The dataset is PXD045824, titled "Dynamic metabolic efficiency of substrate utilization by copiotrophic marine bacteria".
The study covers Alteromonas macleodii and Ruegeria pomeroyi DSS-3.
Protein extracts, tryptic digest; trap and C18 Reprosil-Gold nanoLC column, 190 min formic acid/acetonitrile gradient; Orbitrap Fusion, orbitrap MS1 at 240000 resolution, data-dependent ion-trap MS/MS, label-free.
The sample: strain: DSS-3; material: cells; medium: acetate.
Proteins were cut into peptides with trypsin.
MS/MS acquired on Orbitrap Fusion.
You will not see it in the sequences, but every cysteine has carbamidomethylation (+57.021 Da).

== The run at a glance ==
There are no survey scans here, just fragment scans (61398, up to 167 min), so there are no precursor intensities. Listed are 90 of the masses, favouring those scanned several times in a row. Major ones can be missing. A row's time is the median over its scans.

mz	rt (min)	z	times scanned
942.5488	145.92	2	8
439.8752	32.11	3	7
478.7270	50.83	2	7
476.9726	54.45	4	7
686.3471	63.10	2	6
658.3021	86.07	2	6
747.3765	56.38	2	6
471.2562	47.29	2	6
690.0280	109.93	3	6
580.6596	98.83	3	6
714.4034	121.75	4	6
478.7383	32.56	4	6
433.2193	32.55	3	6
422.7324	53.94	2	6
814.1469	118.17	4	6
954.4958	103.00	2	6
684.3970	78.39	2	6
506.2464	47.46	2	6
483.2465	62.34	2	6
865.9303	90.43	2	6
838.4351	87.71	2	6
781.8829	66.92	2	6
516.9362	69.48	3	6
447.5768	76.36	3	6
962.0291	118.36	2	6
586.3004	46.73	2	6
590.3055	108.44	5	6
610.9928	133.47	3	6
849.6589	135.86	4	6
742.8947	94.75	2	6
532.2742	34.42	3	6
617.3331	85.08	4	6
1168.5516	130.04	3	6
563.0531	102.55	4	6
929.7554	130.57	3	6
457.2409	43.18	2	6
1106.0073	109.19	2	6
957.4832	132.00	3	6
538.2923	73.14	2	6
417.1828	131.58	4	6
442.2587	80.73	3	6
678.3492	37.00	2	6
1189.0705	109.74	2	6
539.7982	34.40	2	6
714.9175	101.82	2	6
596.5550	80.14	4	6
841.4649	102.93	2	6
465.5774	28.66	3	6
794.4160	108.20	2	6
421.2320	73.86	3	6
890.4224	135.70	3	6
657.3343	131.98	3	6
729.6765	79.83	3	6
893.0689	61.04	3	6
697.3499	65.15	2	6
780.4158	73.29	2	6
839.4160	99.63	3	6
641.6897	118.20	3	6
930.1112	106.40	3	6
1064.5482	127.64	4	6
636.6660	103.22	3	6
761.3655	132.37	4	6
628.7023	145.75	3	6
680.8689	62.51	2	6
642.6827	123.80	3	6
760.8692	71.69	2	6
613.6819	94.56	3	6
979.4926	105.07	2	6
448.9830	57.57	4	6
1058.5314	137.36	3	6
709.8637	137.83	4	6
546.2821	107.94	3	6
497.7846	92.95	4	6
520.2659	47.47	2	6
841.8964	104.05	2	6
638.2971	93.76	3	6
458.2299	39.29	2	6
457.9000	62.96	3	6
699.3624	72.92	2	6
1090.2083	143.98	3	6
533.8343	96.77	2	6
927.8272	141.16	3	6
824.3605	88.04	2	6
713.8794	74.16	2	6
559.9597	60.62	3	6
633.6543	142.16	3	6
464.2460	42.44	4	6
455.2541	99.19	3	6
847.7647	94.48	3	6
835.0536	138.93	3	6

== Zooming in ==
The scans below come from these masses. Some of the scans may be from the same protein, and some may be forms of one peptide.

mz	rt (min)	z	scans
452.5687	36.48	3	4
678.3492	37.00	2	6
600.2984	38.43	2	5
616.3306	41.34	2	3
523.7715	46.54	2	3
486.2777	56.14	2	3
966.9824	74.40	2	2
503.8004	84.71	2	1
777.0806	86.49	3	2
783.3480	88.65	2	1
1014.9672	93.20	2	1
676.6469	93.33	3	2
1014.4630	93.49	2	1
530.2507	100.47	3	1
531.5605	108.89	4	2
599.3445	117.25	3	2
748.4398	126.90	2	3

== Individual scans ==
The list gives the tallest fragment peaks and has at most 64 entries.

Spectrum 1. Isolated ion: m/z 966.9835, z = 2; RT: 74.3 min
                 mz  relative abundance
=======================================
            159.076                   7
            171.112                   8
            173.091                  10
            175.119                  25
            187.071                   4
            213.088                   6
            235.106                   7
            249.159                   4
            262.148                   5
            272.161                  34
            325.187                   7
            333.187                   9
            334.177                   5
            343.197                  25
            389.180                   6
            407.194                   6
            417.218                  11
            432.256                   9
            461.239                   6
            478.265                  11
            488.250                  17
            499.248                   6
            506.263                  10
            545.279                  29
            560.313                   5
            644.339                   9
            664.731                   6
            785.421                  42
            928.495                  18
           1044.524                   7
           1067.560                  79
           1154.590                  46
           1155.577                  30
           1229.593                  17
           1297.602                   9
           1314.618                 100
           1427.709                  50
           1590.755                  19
Possible peptides:
  TAVAYICSPANPQGAVASR [secure]
Source protein: Aminotransferase, classes I and II (SPO3417, Q5LMZ5)
Identified fragments: 175.119 is y1; 262.148 is y2; 333.187 is y3; 432.256 is y4; 560.313 is y6; 785.421 is y8; 1067.560 is y11; 1154.590 is y12; 1314.618 is y13; 1427.709 is y14; 1590.755 is y15; 173.091 is b2; 272.161 is b3; 343.197 is b4; 506.263 is b5; 1297.602 is y13-NH3; 325.187 is b4-H2O; 488.250 is b5-H2O; 478.265 is a5; 159.076 is internal AS; 171.112 is internal AV; 235.106 is internal AY; 334.177 is internal VAY

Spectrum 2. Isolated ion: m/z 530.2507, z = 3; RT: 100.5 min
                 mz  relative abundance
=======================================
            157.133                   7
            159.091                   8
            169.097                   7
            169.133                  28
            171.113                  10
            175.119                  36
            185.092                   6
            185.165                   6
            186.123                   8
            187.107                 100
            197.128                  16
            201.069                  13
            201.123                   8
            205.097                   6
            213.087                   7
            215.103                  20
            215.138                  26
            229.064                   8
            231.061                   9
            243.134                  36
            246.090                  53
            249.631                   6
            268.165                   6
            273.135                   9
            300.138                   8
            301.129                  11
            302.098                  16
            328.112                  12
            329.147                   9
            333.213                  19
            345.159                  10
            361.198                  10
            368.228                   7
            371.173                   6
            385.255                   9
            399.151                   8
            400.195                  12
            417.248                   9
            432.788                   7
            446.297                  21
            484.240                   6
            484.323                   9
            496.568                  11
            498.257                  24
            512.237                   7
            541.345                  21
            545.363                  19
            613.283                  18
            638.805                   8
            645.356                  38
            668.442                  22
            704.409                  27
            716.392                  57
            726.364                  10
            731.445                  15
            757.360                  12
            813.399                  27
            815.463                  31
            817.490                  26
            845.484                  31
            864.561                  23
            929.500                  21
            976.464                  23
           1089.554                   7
Possible peptides:
  TPDDALYSLDHWR [secure]
Source protein: HD domain protein (SPO0266, Q5LX61)
Identified fragments: 175.119 is y1; 361.198 is y2; 498.257 is y3; 249.631 is y3++; 726.364 is y5; 813.399 is y6; 1089.554 is y8; 496.568 is y12+++; 613.283 is b6; 976.464 is b9; 171.113 is a2; 159.091 is W immonium
Likely also present: DVNWVLSVK (2+), giving 215.103 is b2; 329.147 is b3; 333.213 is y3; 446.297 is y4; 545.363 is y5; 731.445 is y6; 845.484 is y7

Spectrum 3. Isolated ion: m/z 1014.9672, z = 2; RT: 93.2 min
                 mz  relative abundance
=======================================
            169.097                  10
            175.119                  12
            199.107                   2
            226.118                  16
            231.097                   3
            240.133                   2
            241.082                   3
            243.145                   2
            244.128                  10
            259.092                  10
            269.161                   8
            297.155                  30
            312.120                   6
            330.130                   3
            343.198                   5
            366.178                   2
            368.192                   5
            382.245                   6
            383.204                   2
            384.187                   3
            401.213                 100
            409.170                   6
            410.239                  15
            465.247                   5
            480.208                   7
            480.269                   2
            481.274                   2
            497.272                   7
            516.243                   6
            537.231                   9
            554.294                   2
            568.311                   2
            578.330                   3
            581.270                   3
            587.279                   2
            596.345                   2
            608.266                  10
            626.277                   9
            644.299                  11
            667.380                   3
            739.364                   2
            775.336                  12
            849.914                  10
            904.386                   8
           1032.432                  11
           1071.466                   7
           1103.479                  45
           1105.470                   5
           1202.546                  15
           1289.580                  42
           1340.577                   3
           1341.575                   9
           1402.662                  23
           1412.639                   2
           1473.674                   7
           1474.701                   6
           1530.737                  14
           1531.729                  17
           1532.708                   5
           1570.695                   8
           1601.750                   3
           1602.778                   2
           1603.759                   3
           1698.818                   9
Possible peptides:
  EEAPAGALSVAQEMGADPER with an M+1 precursor [secure]
Source protein: Aminotransferase, classes I and II (SPO3417, Q5LMZ5)
Identified fragments: 175.119 is y1; 401.213 is y3; 516.243 is y4; 587.279 is y5; 644.299 is y6; 775.336 is y7; 904.386 is y8; 1032.432 is y9; 1103.479 is y10; 1202.546 is y11; 1289.580 is y12; 1402.662 is y13; 1530.737 is y15; 1601.750 is y16; 1698.818 is y17; 849.914 is y17++; 259.092 is b2; 330.130 is b3; 626.277 is b7; 739.364 is b8; 383.204 is y3-H2O; 384.187 is y3-NH3; 241.082 is b2-H2O; 312.120 is b3-H2O; 409.170 is b4-H2O; 480.208 is b5-H2O; 537.231 is b6-H2O; 608.266 is b7-H2O; 231.097 is a2; 169.097 is internal AP; 226.118 is internal PAG; 240.133 is internal APA; 297.155 is internal APAG; 410.239 is internal PAGAL; 497.272 is internal PAGALS; 1531.729 is y15 iso1

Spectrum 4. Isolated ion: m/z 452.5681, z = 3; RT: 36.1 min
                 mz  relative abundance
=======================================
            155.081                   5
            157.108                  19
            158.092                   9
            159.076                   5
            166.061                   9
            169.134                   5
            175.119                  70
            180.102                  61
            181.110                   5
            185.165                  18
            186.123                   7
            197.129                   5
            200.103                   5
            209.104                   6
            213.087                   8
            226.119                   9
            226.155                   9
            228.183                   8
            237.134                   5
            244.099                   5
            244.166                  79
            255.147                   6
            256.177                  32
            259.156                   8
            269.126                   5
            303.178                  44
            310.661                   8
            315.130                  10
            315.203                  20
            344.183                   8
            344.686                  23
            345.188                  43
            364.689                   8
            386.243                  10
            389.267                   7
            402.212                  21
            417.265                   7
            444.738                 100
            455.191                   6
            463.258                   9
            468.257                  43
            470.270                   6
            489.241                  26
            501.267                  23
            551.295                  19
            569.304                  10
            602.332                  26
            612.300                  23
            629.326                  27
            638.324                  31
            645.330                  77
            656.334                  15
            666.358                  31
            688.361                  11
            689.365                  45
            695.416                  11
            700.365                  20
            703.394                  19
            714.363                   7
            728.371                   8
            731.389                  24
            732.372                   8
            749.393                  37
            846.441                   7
Possible peptides:
  RVPDTSAQDAAPK [secure]
Source protein: DNA-binding response regulator PetR (petR, Q5LX38)
Identified fragments: 244.166 is y2; 315.203 is y3; 386.243 is y4; 501.267 is y5; 629.326 is y6; 700.365 is y7; 256.177 is b2; 468.257 is b4; 569.304 is b5; 656.334 is b6; 226.155 is y2-H2O; 612.300 is y6-NH3; 226.119 is b4-NH3++; 551.295 is b5-H2O; 638.324 is b6-H2O; 228.183 is a2; 315.130 is internal AQD

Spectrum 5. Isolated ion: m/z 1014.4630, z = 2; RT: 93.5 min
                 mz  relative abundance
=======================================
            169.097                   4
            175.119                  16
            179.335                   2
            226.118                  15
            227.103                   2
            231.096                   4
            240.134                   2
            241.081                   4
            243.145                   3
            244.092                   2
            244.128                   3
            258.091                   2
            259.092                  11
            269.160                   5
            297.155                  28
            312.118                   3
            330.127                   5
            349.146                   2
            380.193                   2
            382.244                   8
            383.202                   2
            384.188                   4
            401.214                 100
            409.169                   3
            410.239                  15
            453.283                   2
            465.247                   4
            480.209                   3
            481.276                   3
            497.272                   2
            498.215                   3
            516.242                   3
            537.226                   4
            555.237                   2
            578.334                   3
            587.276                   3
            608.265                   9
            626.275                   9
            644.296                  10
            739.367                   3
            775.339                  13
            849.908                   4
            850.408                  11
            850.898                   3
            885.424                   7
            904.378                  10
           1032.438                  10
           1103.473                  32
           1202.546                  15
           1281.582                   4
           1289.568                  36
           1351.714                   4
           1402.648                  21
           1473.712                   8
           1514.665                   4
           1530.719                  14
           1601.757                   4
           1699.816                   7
Possible peptides:
  EEAPAGALSVAQEMGADPER [probable]
Source protein: Aminotransferase, classes I and II (SPO3417, Q5LMZ5)
Identified fragments: 175.119 is y1; 401.214 is y3; 516.242 is y4; 587.276 is y5; 644.296 is y6; 775.339 is y7; 904.378 is y8; 1032.438 is y9; 1103.473 is y10; 1202.546 is y11; 1289.568 is y12; 1402.648 is y13; 1473.712 is y14; 1530.719 is y15; 1601.757 is y16; 849.908 is y17++; 885.424 is y18++; 259.092 is b2; 330.127 is b3; 498.215 is b5; 555.237 is b6; 626.275 is b7; 739.367 is b8; 383.202 is y3-H2O; 384.188 is y3-NH3; 241.081 is b2-H2O; 312.118 is b3-H2O; 409.169 is b4-H2O; 480.209 is b5-H2O; 537.226 is b6-H2O; 608.265 is b7-H2O; 231.096 is a2; 169.097 is internal AP; 226.118 is internal PAG; 227.103 is internal PE; 240.134 is internal APA; 244.092 is internal GAD; 297.155 is internal APAG; 410.239 is internal PAGAL; 497.272 is internal PAGALS

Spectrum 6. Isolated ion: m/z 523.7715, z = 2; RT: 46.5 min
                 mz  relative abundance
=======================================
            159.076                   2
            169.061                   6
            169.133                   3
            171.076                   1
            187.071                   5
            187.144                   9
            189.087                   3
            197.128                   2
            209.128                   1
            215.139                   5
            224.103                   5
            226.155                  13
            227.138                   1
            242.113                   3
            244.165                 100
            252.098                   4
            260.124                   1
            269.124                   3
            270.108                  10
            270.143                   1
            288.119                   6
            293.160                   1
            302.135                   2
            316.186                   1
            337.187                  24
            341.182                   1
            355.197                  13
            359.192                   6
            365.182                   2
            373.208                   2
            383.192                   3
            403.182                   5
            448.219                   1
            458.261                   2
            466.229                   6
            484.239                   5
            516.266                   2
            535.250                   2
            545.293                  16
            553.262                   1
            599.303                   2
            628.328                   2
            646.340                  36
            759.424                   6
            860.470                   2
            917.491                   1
Possible peptides:
  EGTITSVDPK [secure]
Source protein: Large ribosomal subunit protein uL24 (rplX, Q5LW47)
Identified fragments: 244.165 is y2; 359.192 is y3; 458.261 is y4; 545.293 is y5; 646.340 is y6; 759.424 is y7; 860.470 is y8; 917.491 is y9; 187.071 is b2; 288.119 is b3; 226.155 is y2-H2O; 227.138 is y2-NH3; 341.182 is y3-H2O; 628.328 is y6-H2O; 169.061 is b2-H2O; 270.108 is b3-H2O; 383.192 is b4-H2O; 484.239 is b5-H2O; 159.076 is a2; 260.124 is a3; 171.076 is internal TS-H2O; 187.144 is internal TI-CO; 189.087 is internal TS; 197.128 is internal TI-H2O; 215.139 is internal TI; 302.135 is internal SVD; 316.186 is internal TIT; 373.208 is internal GTIT; 403.182 is internal TSVD

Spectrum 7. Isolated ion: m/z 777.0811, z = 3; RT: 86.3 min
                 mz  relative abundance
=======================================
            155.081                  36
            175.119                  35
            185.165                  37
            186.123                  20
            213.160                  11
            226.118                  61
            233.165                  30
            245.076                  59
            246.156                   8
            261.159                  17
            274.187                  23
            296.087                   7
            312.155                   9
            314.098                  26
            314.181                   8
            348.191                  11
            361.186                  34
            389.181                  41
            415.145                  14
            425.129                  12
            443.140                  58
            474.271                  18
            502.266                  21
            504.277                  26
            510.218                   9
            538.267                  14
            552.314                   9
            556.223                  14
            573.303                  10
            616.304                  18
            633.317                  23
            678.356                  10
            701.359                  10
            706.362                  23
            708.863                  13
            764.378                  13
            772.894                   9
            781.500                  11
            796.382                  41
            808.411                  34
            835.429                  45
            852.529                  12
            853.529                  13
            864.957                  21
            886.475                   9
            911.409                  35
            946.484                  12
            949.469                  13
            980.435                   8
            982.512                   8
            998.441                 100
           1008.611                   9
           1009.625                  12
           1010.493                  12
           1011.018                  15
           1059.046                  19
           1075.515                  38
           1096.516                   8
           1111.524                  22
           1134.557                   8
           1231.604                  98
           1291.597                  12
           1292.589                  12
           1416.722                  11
Possible peptides:
  VLPGAYLAQGKPGQNPGETYIR [secure]
Source protein: Aminotransferase, classes I and II (SPO3417, Q5LMZ5)
Identified fragments: 175.119 is y1; 552.314 is y4; 835.429 is y7; 949.469 is y8; 1134.557 is y10; 1231.604 is y11; 616.304 is y11++; 1416.722 is y13; 708.863 is y13++; 772.894 is y14++; 808.411 is y15++; 864.957 is y16++; 946.484 is y17++; 1059.046 is y20++; 706.362 is y20+++; 213.160 is b2; 764.378 is y14-NH3++; 185.165 is a2; 226.118 is internal PGA; 314.181 is internal QGK; 348.191 is internal AYL; 389.181 is internal PGAY; 502.266 is internal PGAYL; 573.303 is internal PGAYLA

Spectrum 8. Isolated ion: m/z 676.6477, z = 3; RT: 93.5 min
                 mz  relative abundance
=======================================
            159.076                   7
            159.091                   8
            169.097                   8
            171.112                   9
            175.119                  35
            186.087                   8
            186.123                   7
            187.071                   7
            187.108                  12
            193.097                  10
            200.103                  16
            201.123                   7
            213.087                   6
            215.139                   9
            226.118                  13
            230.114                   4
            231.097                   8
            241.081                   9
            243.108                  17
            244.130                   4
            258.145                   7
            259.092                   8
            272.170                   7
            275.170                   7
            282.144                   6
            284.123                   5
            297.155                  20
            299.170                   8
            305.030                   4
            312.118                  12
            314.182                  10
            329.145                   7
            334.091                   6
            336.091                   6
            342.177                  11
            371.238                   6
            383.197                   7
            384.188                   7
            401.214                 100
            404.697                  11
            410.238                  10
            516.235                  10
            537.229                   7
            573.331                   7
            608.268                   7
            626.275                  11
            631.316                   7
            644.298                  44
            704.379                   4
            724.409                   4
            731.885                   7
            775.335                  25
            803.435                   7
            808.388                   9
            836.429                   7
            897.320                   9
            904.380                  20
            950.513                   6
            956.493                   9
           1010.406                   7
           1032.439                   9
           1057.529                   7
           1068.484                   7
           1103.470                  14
Same neutral mass as scan 5, in a different charge state and at about the same time. The peaks in common include that scan's y1, y3, y4, y6, y7, y8, y9 and y10.
Possible peptides:
  EEAPAGALSVAQEMGADPER [secure]
Source protein: Aminotransferase, classes I and II (SPO3417, Q5LMZ5)
Identified fragments: 175.119 is y1; 401.214 is y3; 516.235 is y4; 644.298 is y6; 775.335 is y7; 904.380 is y8; 1032.439 is y9; 1103.470 is y10; 259.092 is b2; 626.275 is b7; 384.188 is y3-NH3; 241.081 is b2-H2O; 312.118 is b3-H2O; 537.229 is b6-H2O; 608.268 is b7-H2O; 808.388 is b9-H2O; 231.097 is a2; 159.076 is internal AD-CO; 169.097 is internal AP; 171.112 is internal VA; 187.071 is internal AD; 187.108 is internal SV; 200.103 is internal AQ; 201.123 is internal LS; 213.087 is internal DP; 226.118 is internal PAG; 258.145 is internal SVA; 284.123 is internal ADP; 297.155 is internal APAG; 299.170 is internal VAQ; 329.145 is internal AQE; 410.238 is internal PAGAL

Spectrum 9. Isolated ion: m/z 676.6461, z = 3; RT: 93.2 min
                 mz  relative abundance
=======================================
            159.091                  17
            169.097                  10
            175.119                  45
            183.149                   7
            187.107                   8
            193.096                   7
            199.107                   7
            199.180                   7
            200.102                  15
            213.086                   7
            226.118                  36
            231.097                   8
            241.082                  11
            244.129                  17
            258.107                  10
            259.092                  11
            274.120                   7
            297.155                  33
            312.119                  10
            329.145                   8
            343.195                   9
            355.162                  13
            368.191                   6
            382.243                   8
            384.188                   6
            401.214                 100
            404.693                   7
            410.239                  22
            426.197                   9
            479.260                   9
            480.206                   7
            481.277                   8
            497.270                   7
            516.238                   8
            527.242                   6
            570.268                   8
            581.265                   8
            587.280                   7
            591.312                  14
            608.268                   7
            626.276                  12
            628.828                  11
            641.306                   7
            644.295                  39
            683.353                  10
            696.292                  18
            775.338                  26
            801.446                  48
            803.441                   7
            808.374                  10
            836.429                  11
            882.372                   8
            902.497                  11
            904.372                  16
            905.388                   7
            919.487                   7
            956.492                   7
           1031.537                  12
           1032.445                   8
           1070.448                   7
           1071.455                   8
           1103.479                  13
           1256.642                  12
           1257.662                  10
The same precursor as scan 8 and at about the same time. Recurring here: scan 8's y1, y3, y4, y6, y7, y8, y9 and y10.
Possible peptides:
  EEAPAGALSVAQEMGADPER [secure]
Source protein: Aminotransferase, classes I and II (SPO3417, Q5LMZ5)
Identified fragments: 175.119 is y1; 401.214 is y3; 516.238 is y4; 587.280 is y5; 644.295 is y6; 775.338 is y7; 904.372 is y8; 1032.445 is y9; 1103.479 is y10; 259.092 is b2; 626.276 is b7; 384.188 is y3-NH3; 241.082 is b2-H2O; 312.119 is b3-H2O; 480.206 is b5-H2O; 608.268 is b7-H2O; 808.374 is b9-H2O; 231.097 is a2; 200.102 is internal AGA; 226.118 is internal PAG; 297.155 is internal APAG; 329.145 is internal AQE; 410.239 is internal PAGAL; 497.270 is internal PAGALS

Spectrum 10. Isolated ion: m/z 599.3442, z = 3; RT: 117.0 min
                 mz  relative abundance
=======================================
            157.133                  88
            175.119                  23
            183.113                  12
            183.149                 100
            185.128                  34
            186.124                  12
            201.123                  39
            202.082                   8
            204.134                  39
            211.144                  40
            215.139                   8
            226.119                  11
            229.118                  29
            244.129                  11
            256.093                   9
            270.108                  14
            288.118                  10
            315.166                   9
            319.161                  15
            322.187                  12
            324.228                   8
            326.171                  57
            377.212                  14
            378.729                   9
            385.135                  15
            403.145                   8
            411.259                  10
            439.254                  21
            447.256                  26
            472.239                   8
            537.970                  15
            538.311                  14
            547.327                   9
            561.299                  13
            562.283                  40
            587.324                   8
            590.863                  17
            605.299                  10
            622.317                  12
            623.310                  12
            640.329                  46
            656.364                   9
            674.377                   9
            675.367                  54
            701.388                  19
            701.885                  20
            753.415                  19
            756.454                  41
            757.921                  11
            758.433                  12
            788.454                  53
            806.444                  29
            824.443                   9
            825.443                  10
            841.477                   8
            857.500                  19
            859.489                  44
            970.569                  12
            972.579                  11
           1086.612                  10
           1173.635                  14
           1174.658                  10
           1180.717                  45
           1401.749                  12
Possible peptides:
  ALPIDLSNLALLDKN[Deamidated]GK [secure]
Source protein: Large ribosomal subunit protein uL24 (rplX, Q5LW47)
Identified fragments: 204.134 is y2; 319.161 is y3; 447.256 is y4; 562.283 is y5; 675.367 is y6; 788.454 is y7; 859.489 is y8; 972.579 is y9; 1086.612 is y10; 1173.635 is y11; 587.324 is y11++; 1401.749 is y13; 701.388 is y13++; 757.921 is y14++; 806.444 is y15++; 537.970 is y15+++; 185.128 is b2; 824.443 is b8; 825.443 is b16++; 186.124 is y2-H2O; 841.477 is y8-H2O; 157.133 is a2; 315.166 is internal LSN; 324.228 is internal LPI; 326.171 is internal PID; 439.254 is internal LPID; 472.239 is internal LDKN[Deamidated]; 640.329 is internal PIDLSN; 701.885 is y13++ iso1

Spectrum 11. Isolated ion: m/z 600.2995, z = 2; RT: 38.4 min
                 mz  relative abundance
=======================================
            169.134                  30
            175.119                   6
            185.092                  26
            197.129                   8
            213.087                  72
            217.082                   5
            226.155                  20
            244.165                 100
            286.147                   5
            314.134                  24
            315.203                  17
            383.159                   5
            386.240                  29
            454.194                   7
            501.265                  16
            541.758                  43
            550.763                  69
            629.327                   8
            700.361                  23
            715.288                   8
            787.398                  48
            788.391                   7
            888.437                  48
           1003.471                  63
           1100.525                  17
Compared with scan 4, the neutral mass is about 156.10 Da lighter. Recurring here: that scan's y2, y3, y4, y5, y6 and y7.
Possible peptides:
  VPDTSAQDAAPK [secure]
Source protein: DNA-binding response regulator PetR (petR, Q5LX38)
Identified fragments: 244.165 is y2; 315.203 is y3; 386.240 is y4; 501.265 is y5; 629.327 is y6; 700.361 is y7; 787.398 is y8; 888.437 is y9; 1003.471 is y10; 1100.525 is y11; 550.763 is y11++; 197.129 is b2; 226.155 is y2-H2O; 541.758 is y11-H2O++; 169.134 is a2; 185.092 is internal PD-CO; 213.087 is internal PD; 217.082 is internal DT; 314.134 is internal PDT

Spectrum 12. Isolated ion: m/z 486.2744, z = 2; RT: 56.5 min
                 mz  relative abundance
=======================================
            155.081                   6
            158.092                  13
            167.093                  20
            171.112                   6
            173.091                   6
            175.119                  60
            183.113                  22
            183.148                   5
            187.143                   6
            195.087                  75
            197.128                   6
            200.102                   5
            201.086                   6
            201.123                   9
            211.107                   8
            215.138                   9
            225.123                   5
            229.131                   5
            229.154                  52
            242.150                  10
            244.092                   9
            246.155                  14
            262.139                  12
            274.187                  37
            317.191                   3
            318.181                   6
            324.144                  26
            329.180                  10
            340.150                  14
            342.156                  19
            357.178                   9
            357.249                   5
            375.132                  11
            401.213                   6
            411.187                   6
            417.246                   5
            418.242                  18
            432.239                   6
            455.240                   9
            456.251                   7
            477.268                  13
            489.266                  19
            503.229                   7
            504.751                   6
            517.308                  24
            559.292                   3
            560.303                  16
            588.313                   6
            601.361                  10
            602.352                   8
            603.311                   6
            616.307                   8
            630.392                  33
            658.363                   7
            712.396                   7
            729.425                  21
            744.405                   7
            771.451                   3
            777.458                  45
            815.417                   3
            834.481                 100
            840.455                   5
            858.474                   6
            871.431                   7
Possible peptides:
  HGFLVTAAR [secure]
Source protein: DNA-binding response regulator PetR (petR, Q5LX38)
Identified fragments: 175.119 is y1; 246.155 is y2; 317.191 is y3; 418.242 is y4; 517.308 is y5; 630.392 is y6; 777.458 is y7; 834.481 is y8; 195.087 is b2; 342.156 is b3; 455.240 is b4; 158.092 is y1-NH3; 229.131 is y2-NH3; 401.213 is y4-NH3; 324.144 is b3-H2O; 167.093 is a2; 477.268 is parent-H2O++; 155.081 is internal TA-H2O; 173.091 is internal TA; 183.113 is internal VT-H2O; 201.123 is internal VT; 318.181 is internal GFL; 417.246 is internal GFLV
Likely also present: KMAGDIKPL (2+), giving 229.154 is y2; 357.249 is y3; 503.229 is b5; 616.307 is b6; 744.405 is b7

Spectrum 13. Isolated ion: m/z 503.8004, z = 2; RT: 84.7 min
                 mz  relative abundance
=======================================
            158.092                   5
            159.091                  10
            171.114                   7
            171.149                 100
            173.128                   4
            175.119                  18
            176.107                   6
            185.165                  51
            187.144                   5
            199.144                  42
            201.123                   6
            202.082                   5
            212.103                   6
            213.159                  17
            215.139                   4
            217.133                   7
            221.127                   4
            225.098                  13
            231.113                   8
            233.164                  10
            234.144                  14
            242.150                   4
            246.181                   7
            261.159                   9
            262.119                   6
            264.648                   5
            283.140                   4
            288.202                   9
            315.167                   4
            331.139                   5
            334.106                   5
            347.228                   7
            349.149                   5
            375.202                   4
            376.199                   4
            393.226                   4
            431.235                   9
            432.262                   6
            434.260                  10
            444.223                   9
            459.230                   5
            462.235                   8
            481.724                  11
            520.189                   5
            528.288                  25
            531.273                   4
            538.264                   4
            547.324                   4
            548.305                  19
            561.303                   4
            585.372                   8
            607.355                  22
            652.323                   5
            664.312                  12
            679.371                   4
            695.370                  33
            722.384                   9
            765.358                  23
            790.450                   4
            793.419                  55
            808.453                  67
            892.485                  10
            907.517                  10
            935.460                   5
Possible peptides:
  VVLFNSLSK [secure]
Source protein: Aminotransferase, classes I and II (SPO3417, Q5LMZ5)
Identified fragments: 234.144 is y2; 347.228 is y3; 434.260 is y4; 548.305 is y5; 695.370 is y6; 808.453 is y7; 907.517 is y8; 199.144 is b2; 531.273 is y5-NH3; 790.450 is y7-H2O; 171.149 is a2; 315.167 is internal NSL; 331.139 is internal FNS-H2O; 349.149 is internal FNS; 375.202 is internal LFN; 462.235 is internal LFNS

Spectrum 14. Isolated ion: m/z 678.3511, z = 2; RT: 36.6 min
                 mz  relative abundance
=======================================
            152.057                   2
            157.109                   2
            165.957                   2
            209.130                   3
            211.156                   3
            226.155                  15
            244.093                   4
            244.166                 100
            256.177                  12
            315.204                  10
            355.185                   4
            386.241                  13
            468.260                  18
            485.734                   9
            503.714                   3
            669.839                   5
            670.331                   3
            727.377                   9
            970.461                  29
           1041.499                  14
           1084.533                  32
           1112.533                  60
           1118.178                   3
The same neutral mass as scan 4, in a different charge state. Shared peaks include scan 4's b2, b4, y2, y3 and y4.
Possible peptides:
  RVPDTSAQDAAPK [secure]
Source protein: DNA-binding response regulator PetR (petR, Q5LX38)
Identified fragments: 244.166 is y2; 315.204 is y3; 386.241 is y4; 256.177 is b2; 468.260 is b4; 727.377 is b7; 970.461 is b9; 485.734 is b9++; 1041.499 is b10; 1112.533 is b11; 226.155 is y2-H2O; 355.185 is b7-H2O++; 669.839 is parent-NH3++; 244.093 is internal QD

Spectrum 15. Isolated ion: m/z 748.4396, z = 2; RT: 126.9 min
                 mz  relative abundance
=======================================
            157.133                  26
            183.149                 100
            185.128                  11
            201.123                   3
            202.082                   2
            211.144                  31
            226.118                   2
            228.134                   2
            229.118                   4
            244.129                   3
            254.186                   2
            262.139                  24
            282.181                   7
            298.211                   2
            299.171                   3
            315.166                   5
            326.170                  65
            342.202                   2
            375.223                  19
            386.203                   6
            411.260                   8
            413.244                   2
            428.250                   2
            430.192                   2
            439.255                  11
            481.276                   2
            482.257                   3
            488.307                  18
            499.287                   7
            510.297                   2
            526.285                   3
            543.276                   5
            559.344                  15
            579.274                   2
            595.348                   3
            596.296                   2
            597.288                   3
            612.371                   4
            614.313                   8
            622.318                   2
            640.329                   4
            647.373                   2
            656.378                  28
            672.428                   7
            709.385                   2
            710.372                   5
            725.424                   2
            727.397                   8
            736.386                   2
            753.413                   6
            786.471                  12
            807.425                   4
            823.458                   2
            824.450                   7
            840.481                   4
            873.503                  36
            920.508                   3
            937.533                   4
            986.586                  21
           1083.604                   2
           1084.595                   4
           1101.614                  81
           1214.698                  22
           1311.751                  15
Against scan 10, this peptide measures about 300.15 Da lighter. The peaks in common include that scan's b2 and b8. Shifted by that mass: that scan's y5 to 262.139 (y2 here), y6 to 375.223 (y3 here), y7 to 488.307 (y4 here), y8 to 559.344 (y5 here), y9 to 672.428 (y6 here).
Possible peptides:
  ALPIDLSNLALLDK [secure]
Source protein: Large ribosomal subunit protein uL24 (rplX, Q5LW47)
Identified fragments: 262.139 is y2; 375.223 is y3; 488.307 is y4; 559.344 is y5; 672.428 is y6; 786.471 is y7; 873.503 is y8; 986.586 is y9; 1101.614 is y10; 1214.698 is y11; 1311.751 is y12; 656.378 is y12++; 185.128 is b2; 282.181 is b3; 510.297 is b5; 824.450 is b8; 937.533 is b9; 244.129 is y2-H2O; 428.250 is y8-H2O++; 1083.604 is y10-H2O; 1084.595 is y10-NH3; 647.373 is y12-H2O++; 807.425 is b8-NH3; 920.508 is b9-NH3; 157.133 is a2; 254.186 is a3; 183.149 is internal LP-CO; 201.123 is internal LS; 202.082 is internal SN; 211.144 is internal LP; 228.134 is internal NL; 229.118 is internal ID; 298.211 is internal LAL; 299.171 is internal NLA; 315.166 is internal LSN; 326.170 is internal PID; 342.202 is internal IDL; 386.203 is internal SNLA; 430.192 is internal DLSN; 439.255 is internal LPID; 526.285 is internal PIDLS; 640.329 is internal PIDLSN

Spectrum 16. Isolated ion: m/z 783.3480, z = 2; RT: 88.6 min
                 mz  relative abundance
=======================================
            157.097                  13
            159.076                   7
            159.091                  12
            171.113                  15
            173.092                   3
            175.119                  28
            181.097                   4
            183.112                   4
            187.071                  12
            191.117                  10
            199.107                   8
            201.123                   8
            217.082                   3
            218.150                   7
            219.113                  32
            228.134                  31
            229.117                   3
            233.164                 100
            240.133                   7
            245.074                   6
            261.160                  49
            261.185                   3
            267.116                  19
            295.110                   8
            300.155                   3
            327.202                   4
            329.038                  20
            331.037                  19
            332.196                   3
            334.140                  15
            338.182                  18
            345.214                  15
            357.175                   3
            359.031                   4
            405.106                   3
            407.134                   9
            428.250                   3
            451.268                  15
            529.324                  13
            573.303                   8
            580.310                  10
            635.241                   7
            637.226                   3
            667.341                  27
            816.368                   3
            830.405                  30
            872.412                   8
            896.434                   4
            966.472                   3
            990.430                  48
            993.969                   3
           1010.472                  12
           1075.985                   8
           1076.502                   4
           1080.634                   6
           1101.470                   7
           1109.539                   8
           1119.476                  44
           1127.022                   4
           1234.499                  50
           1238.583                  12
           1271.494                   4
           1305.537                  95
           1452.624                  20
Possible peptides:
  IFADECYSEIYR [secure]
Source protein: Aminotransferase, classes I and II (SPO3417, Q5LMZ5)
Identified fragments: 175.119 is y1; 338.182 is y2; 451.268 is y3; 580.310 is y4; 667.341 is y5; 830.405 is y6; 990.430 is y7; 1119.476 is y8; 1234.499 is y9; 1305.537 is y10; 1452.624 is y11; 261.160 is b2; 332.196 is b3; 1101.470 is y8-H2O; 233.164 is a2; 159.076 is internal AD-CO; 187.071 is internal AD; 191.117 is internal FA-CO; 217.082 is internal SE; 219.113 is internal FA; 245.074 is internal DE; 334.140 is internal FAD; 405.106 is internal DEC

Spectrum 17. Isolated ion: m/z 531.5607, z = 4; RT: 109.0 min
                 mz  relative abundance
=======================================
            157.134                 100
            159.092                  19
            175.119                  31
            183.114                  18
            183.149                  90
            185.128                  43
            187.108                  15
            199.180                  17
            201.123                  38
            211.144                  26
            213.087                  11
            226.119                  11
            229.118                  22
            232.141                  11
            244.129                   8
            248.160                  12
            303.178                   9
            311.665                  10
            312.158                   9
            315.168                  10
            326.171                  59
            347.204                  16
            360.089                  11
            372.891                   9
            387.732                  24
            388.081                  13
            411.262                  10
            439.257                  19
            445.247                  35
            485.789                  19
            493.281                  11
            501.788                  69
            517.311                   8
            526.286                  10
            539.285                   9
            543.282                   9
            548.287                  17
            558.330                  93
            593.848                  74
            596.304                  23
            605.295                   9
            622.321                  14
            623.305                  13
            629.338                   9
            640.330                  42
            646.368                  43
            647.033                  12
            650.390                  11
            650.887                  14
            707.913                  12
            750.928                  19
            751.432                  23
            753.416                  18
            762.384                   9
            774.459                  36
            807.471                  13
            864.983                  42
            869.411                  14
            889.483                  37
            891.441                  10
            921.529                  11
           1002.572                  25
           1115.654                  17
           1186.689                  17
Compared with scan 15, the neutral mass is about 627.35 Da heavier. Shared peaks include that scan's b2. Shifted by that mass: scan 15's y2 to 889.483 (y8 here), y3 to 1002.572 (y9 here), y4 to 1115.654 (y10 here), y5 to 1186.689 (y11 here).
Possible peptides:
  ALPIDLSNLALLDKNGKATR [secure]
Source protein: Large ribosomal subunit protein uL24 (rplX, Q5LW47)
Identified fragments: 175.119 is y1; 347.204 is y3; 646.368 is y6; 774.459 is y7; 387.732 is y7++; 889.483 is y8; 445.247 is y8++; 1002.572 is y9; 501.788 is y9++; 1115.654 is y10; 558.330 is y10++; 1186.689 is y11; 593.848 is y11++; 650.390 is y12++; 750.928 is y14++; 807.471 is y15++; 864.983 is y16++; 921.529 is y17++; 647.033 is y18+++; 185.128 is b2; 629.338 is y6-NH3; 157.134 is a2; 183.114 is internal LS-H2O; 183.149 is internal LP-CO; 201.123 is internal LS; 211.144 is internal LP; 229.118 is internal ID; 244.129 is internal DK; 315.168 is internal LSN; 326.171 is internal PID; 439.257 is internal LPID; 526.286 is internal PIDLS; 640.330 is internal PIDLSN; 650.887 is y12++ iso1; 751.432 is y14++ iso1

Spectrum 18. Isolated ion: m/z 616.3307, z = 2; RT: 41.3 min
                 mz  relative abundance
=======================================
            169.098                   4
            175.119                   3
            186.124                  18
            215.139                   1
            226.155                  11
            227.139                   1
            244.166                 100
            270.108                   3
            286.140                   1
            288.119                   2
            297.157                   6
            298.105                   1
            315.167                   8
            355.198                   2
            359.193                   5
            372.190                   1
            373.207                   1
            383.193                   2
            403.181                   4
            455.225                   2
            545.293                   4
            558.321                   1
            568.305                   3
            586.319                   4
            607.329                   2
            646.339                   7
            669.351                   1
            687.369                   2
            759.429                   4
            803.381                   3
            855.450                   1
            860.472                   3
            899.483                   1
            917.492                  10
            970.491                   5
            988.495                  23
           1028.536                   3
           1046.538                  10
Against scan 6, this peptide measures about 185.12 Da heavier. The peaks in common include that scan's y2, y3, y5, y6, y7, y8 and y9. Moved by the same mass: scan 6's b2 to 372.190 (b4 here).
Possible peptides:
  GKEGTITSVDPK [secure]
Source protein: Large ribosomal subunit protein uL24 (rplX, Q5LW47)
Identified fragments: 244.166 is y2; 359.193 is y3; 545.293 is y5; 646.339 is y6; 759.429 is y7; 860.472 is y8; 917.492 is y9; 1046.538 is y10; 186.124 is b2; 315.167 is b3; 372.190 is b4; 586.319 is b6; 687.369 is b7; 988.495 is b10; 226.155 is y2-H2O; 227.139 is y2-NH3; 899.483 is y9-H2O; 1028.536 is y10-H2O; 169.098 is b2-NH3; 297.157 is b3-H2O; 455.225 is b5-H2O; 568.305 is b6-H2O; 669.351 is b7-H2O; 855.450 is b9-H2O; 970.491 is b10-H2O; 558.321 is a6; 607.329 is parent-H2O++; 215.139 is internal TI; 270.108 is internal EGT-H2O; 288.119 is internal EGT; 373.207 is internal GTIT; 403.181 is internal TSVD

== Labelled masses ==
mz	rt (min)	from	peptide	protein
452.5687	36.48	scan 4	RVPDTSAQDAAPK	petR
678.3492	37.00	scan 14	RVPDTSAQDAAPK	petR
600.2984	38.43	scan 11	VPDTSAQDAAPK	petR
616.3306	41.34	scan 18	GKEGTITSVDPK	rplX
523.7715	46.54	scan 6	EGTITSVDPK	rplX
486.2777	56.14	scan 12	HGFLVTAAR	petR
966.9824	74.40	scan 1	TAVAYICSPANPQGAVASR	Aminotransferase, classes I and II (Q5LMZ5)
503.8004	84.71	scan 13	VVLFNSLSK	Aminotransferase, classes I and II (Q5LMZ5)
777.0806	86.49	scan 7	VLPGAYLAQGKPGQNPGETYIR	Aminotransferase, classes I and II (Q5LMZ5)
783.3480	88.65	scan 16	IFADECYSEIYR	Aminotransferase, classes I and II (Q5LMZ5)
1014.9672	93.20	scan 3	EEAPAGALSVAQEMGADPER with an M+1 precursor	Aminotransferase, classes I and II (Q5LMZ5)
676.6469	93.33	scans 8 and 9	EEAPAGALSVAQEMGADPER	Aminotransferase, classes I and II (Q5LMZ5)
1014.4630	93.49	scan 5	EEAPAGALSVAQEMGADPER	Aminotransferase, classes I and II (Q5LMZ5)
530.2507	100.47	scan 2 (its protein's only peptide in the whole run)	TPDDALYSLDHWR	HD domain protein (Q5LX61) (rests on one peptide)
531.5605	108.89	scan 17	ALPIDLSNLALLDKNGKATR	rplX
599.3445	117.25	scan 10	ALPIDLSNLALLDKN[Deamidated]GK	rplX
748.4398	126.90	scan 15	ALPIDLSNLALLDK	rplX

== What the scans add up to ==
- Scans 1, 3, 5, 7, 8, 9, 13 and 16: 5 peptides of Aminotransferase, classes I and II (SPO3417, Q5LMZ5). These scans cover residues 168-186, 203-243 and 349-370 of its 393 residues.
- Scans 4, 11, 12 and 14: 3 peptides of DNA-binding response regulator PetR (petR, Q5LX38). These scans cover residues 28-36 and 122-134 of its 233 residues.
- Scans 6, 10, 15, 17 and 18: 5 peptides of Large ribosomal subunit protein uL24 (rplX, Q5LW47). These scans cover residues 20-31 and 61-80 of its 103 residues.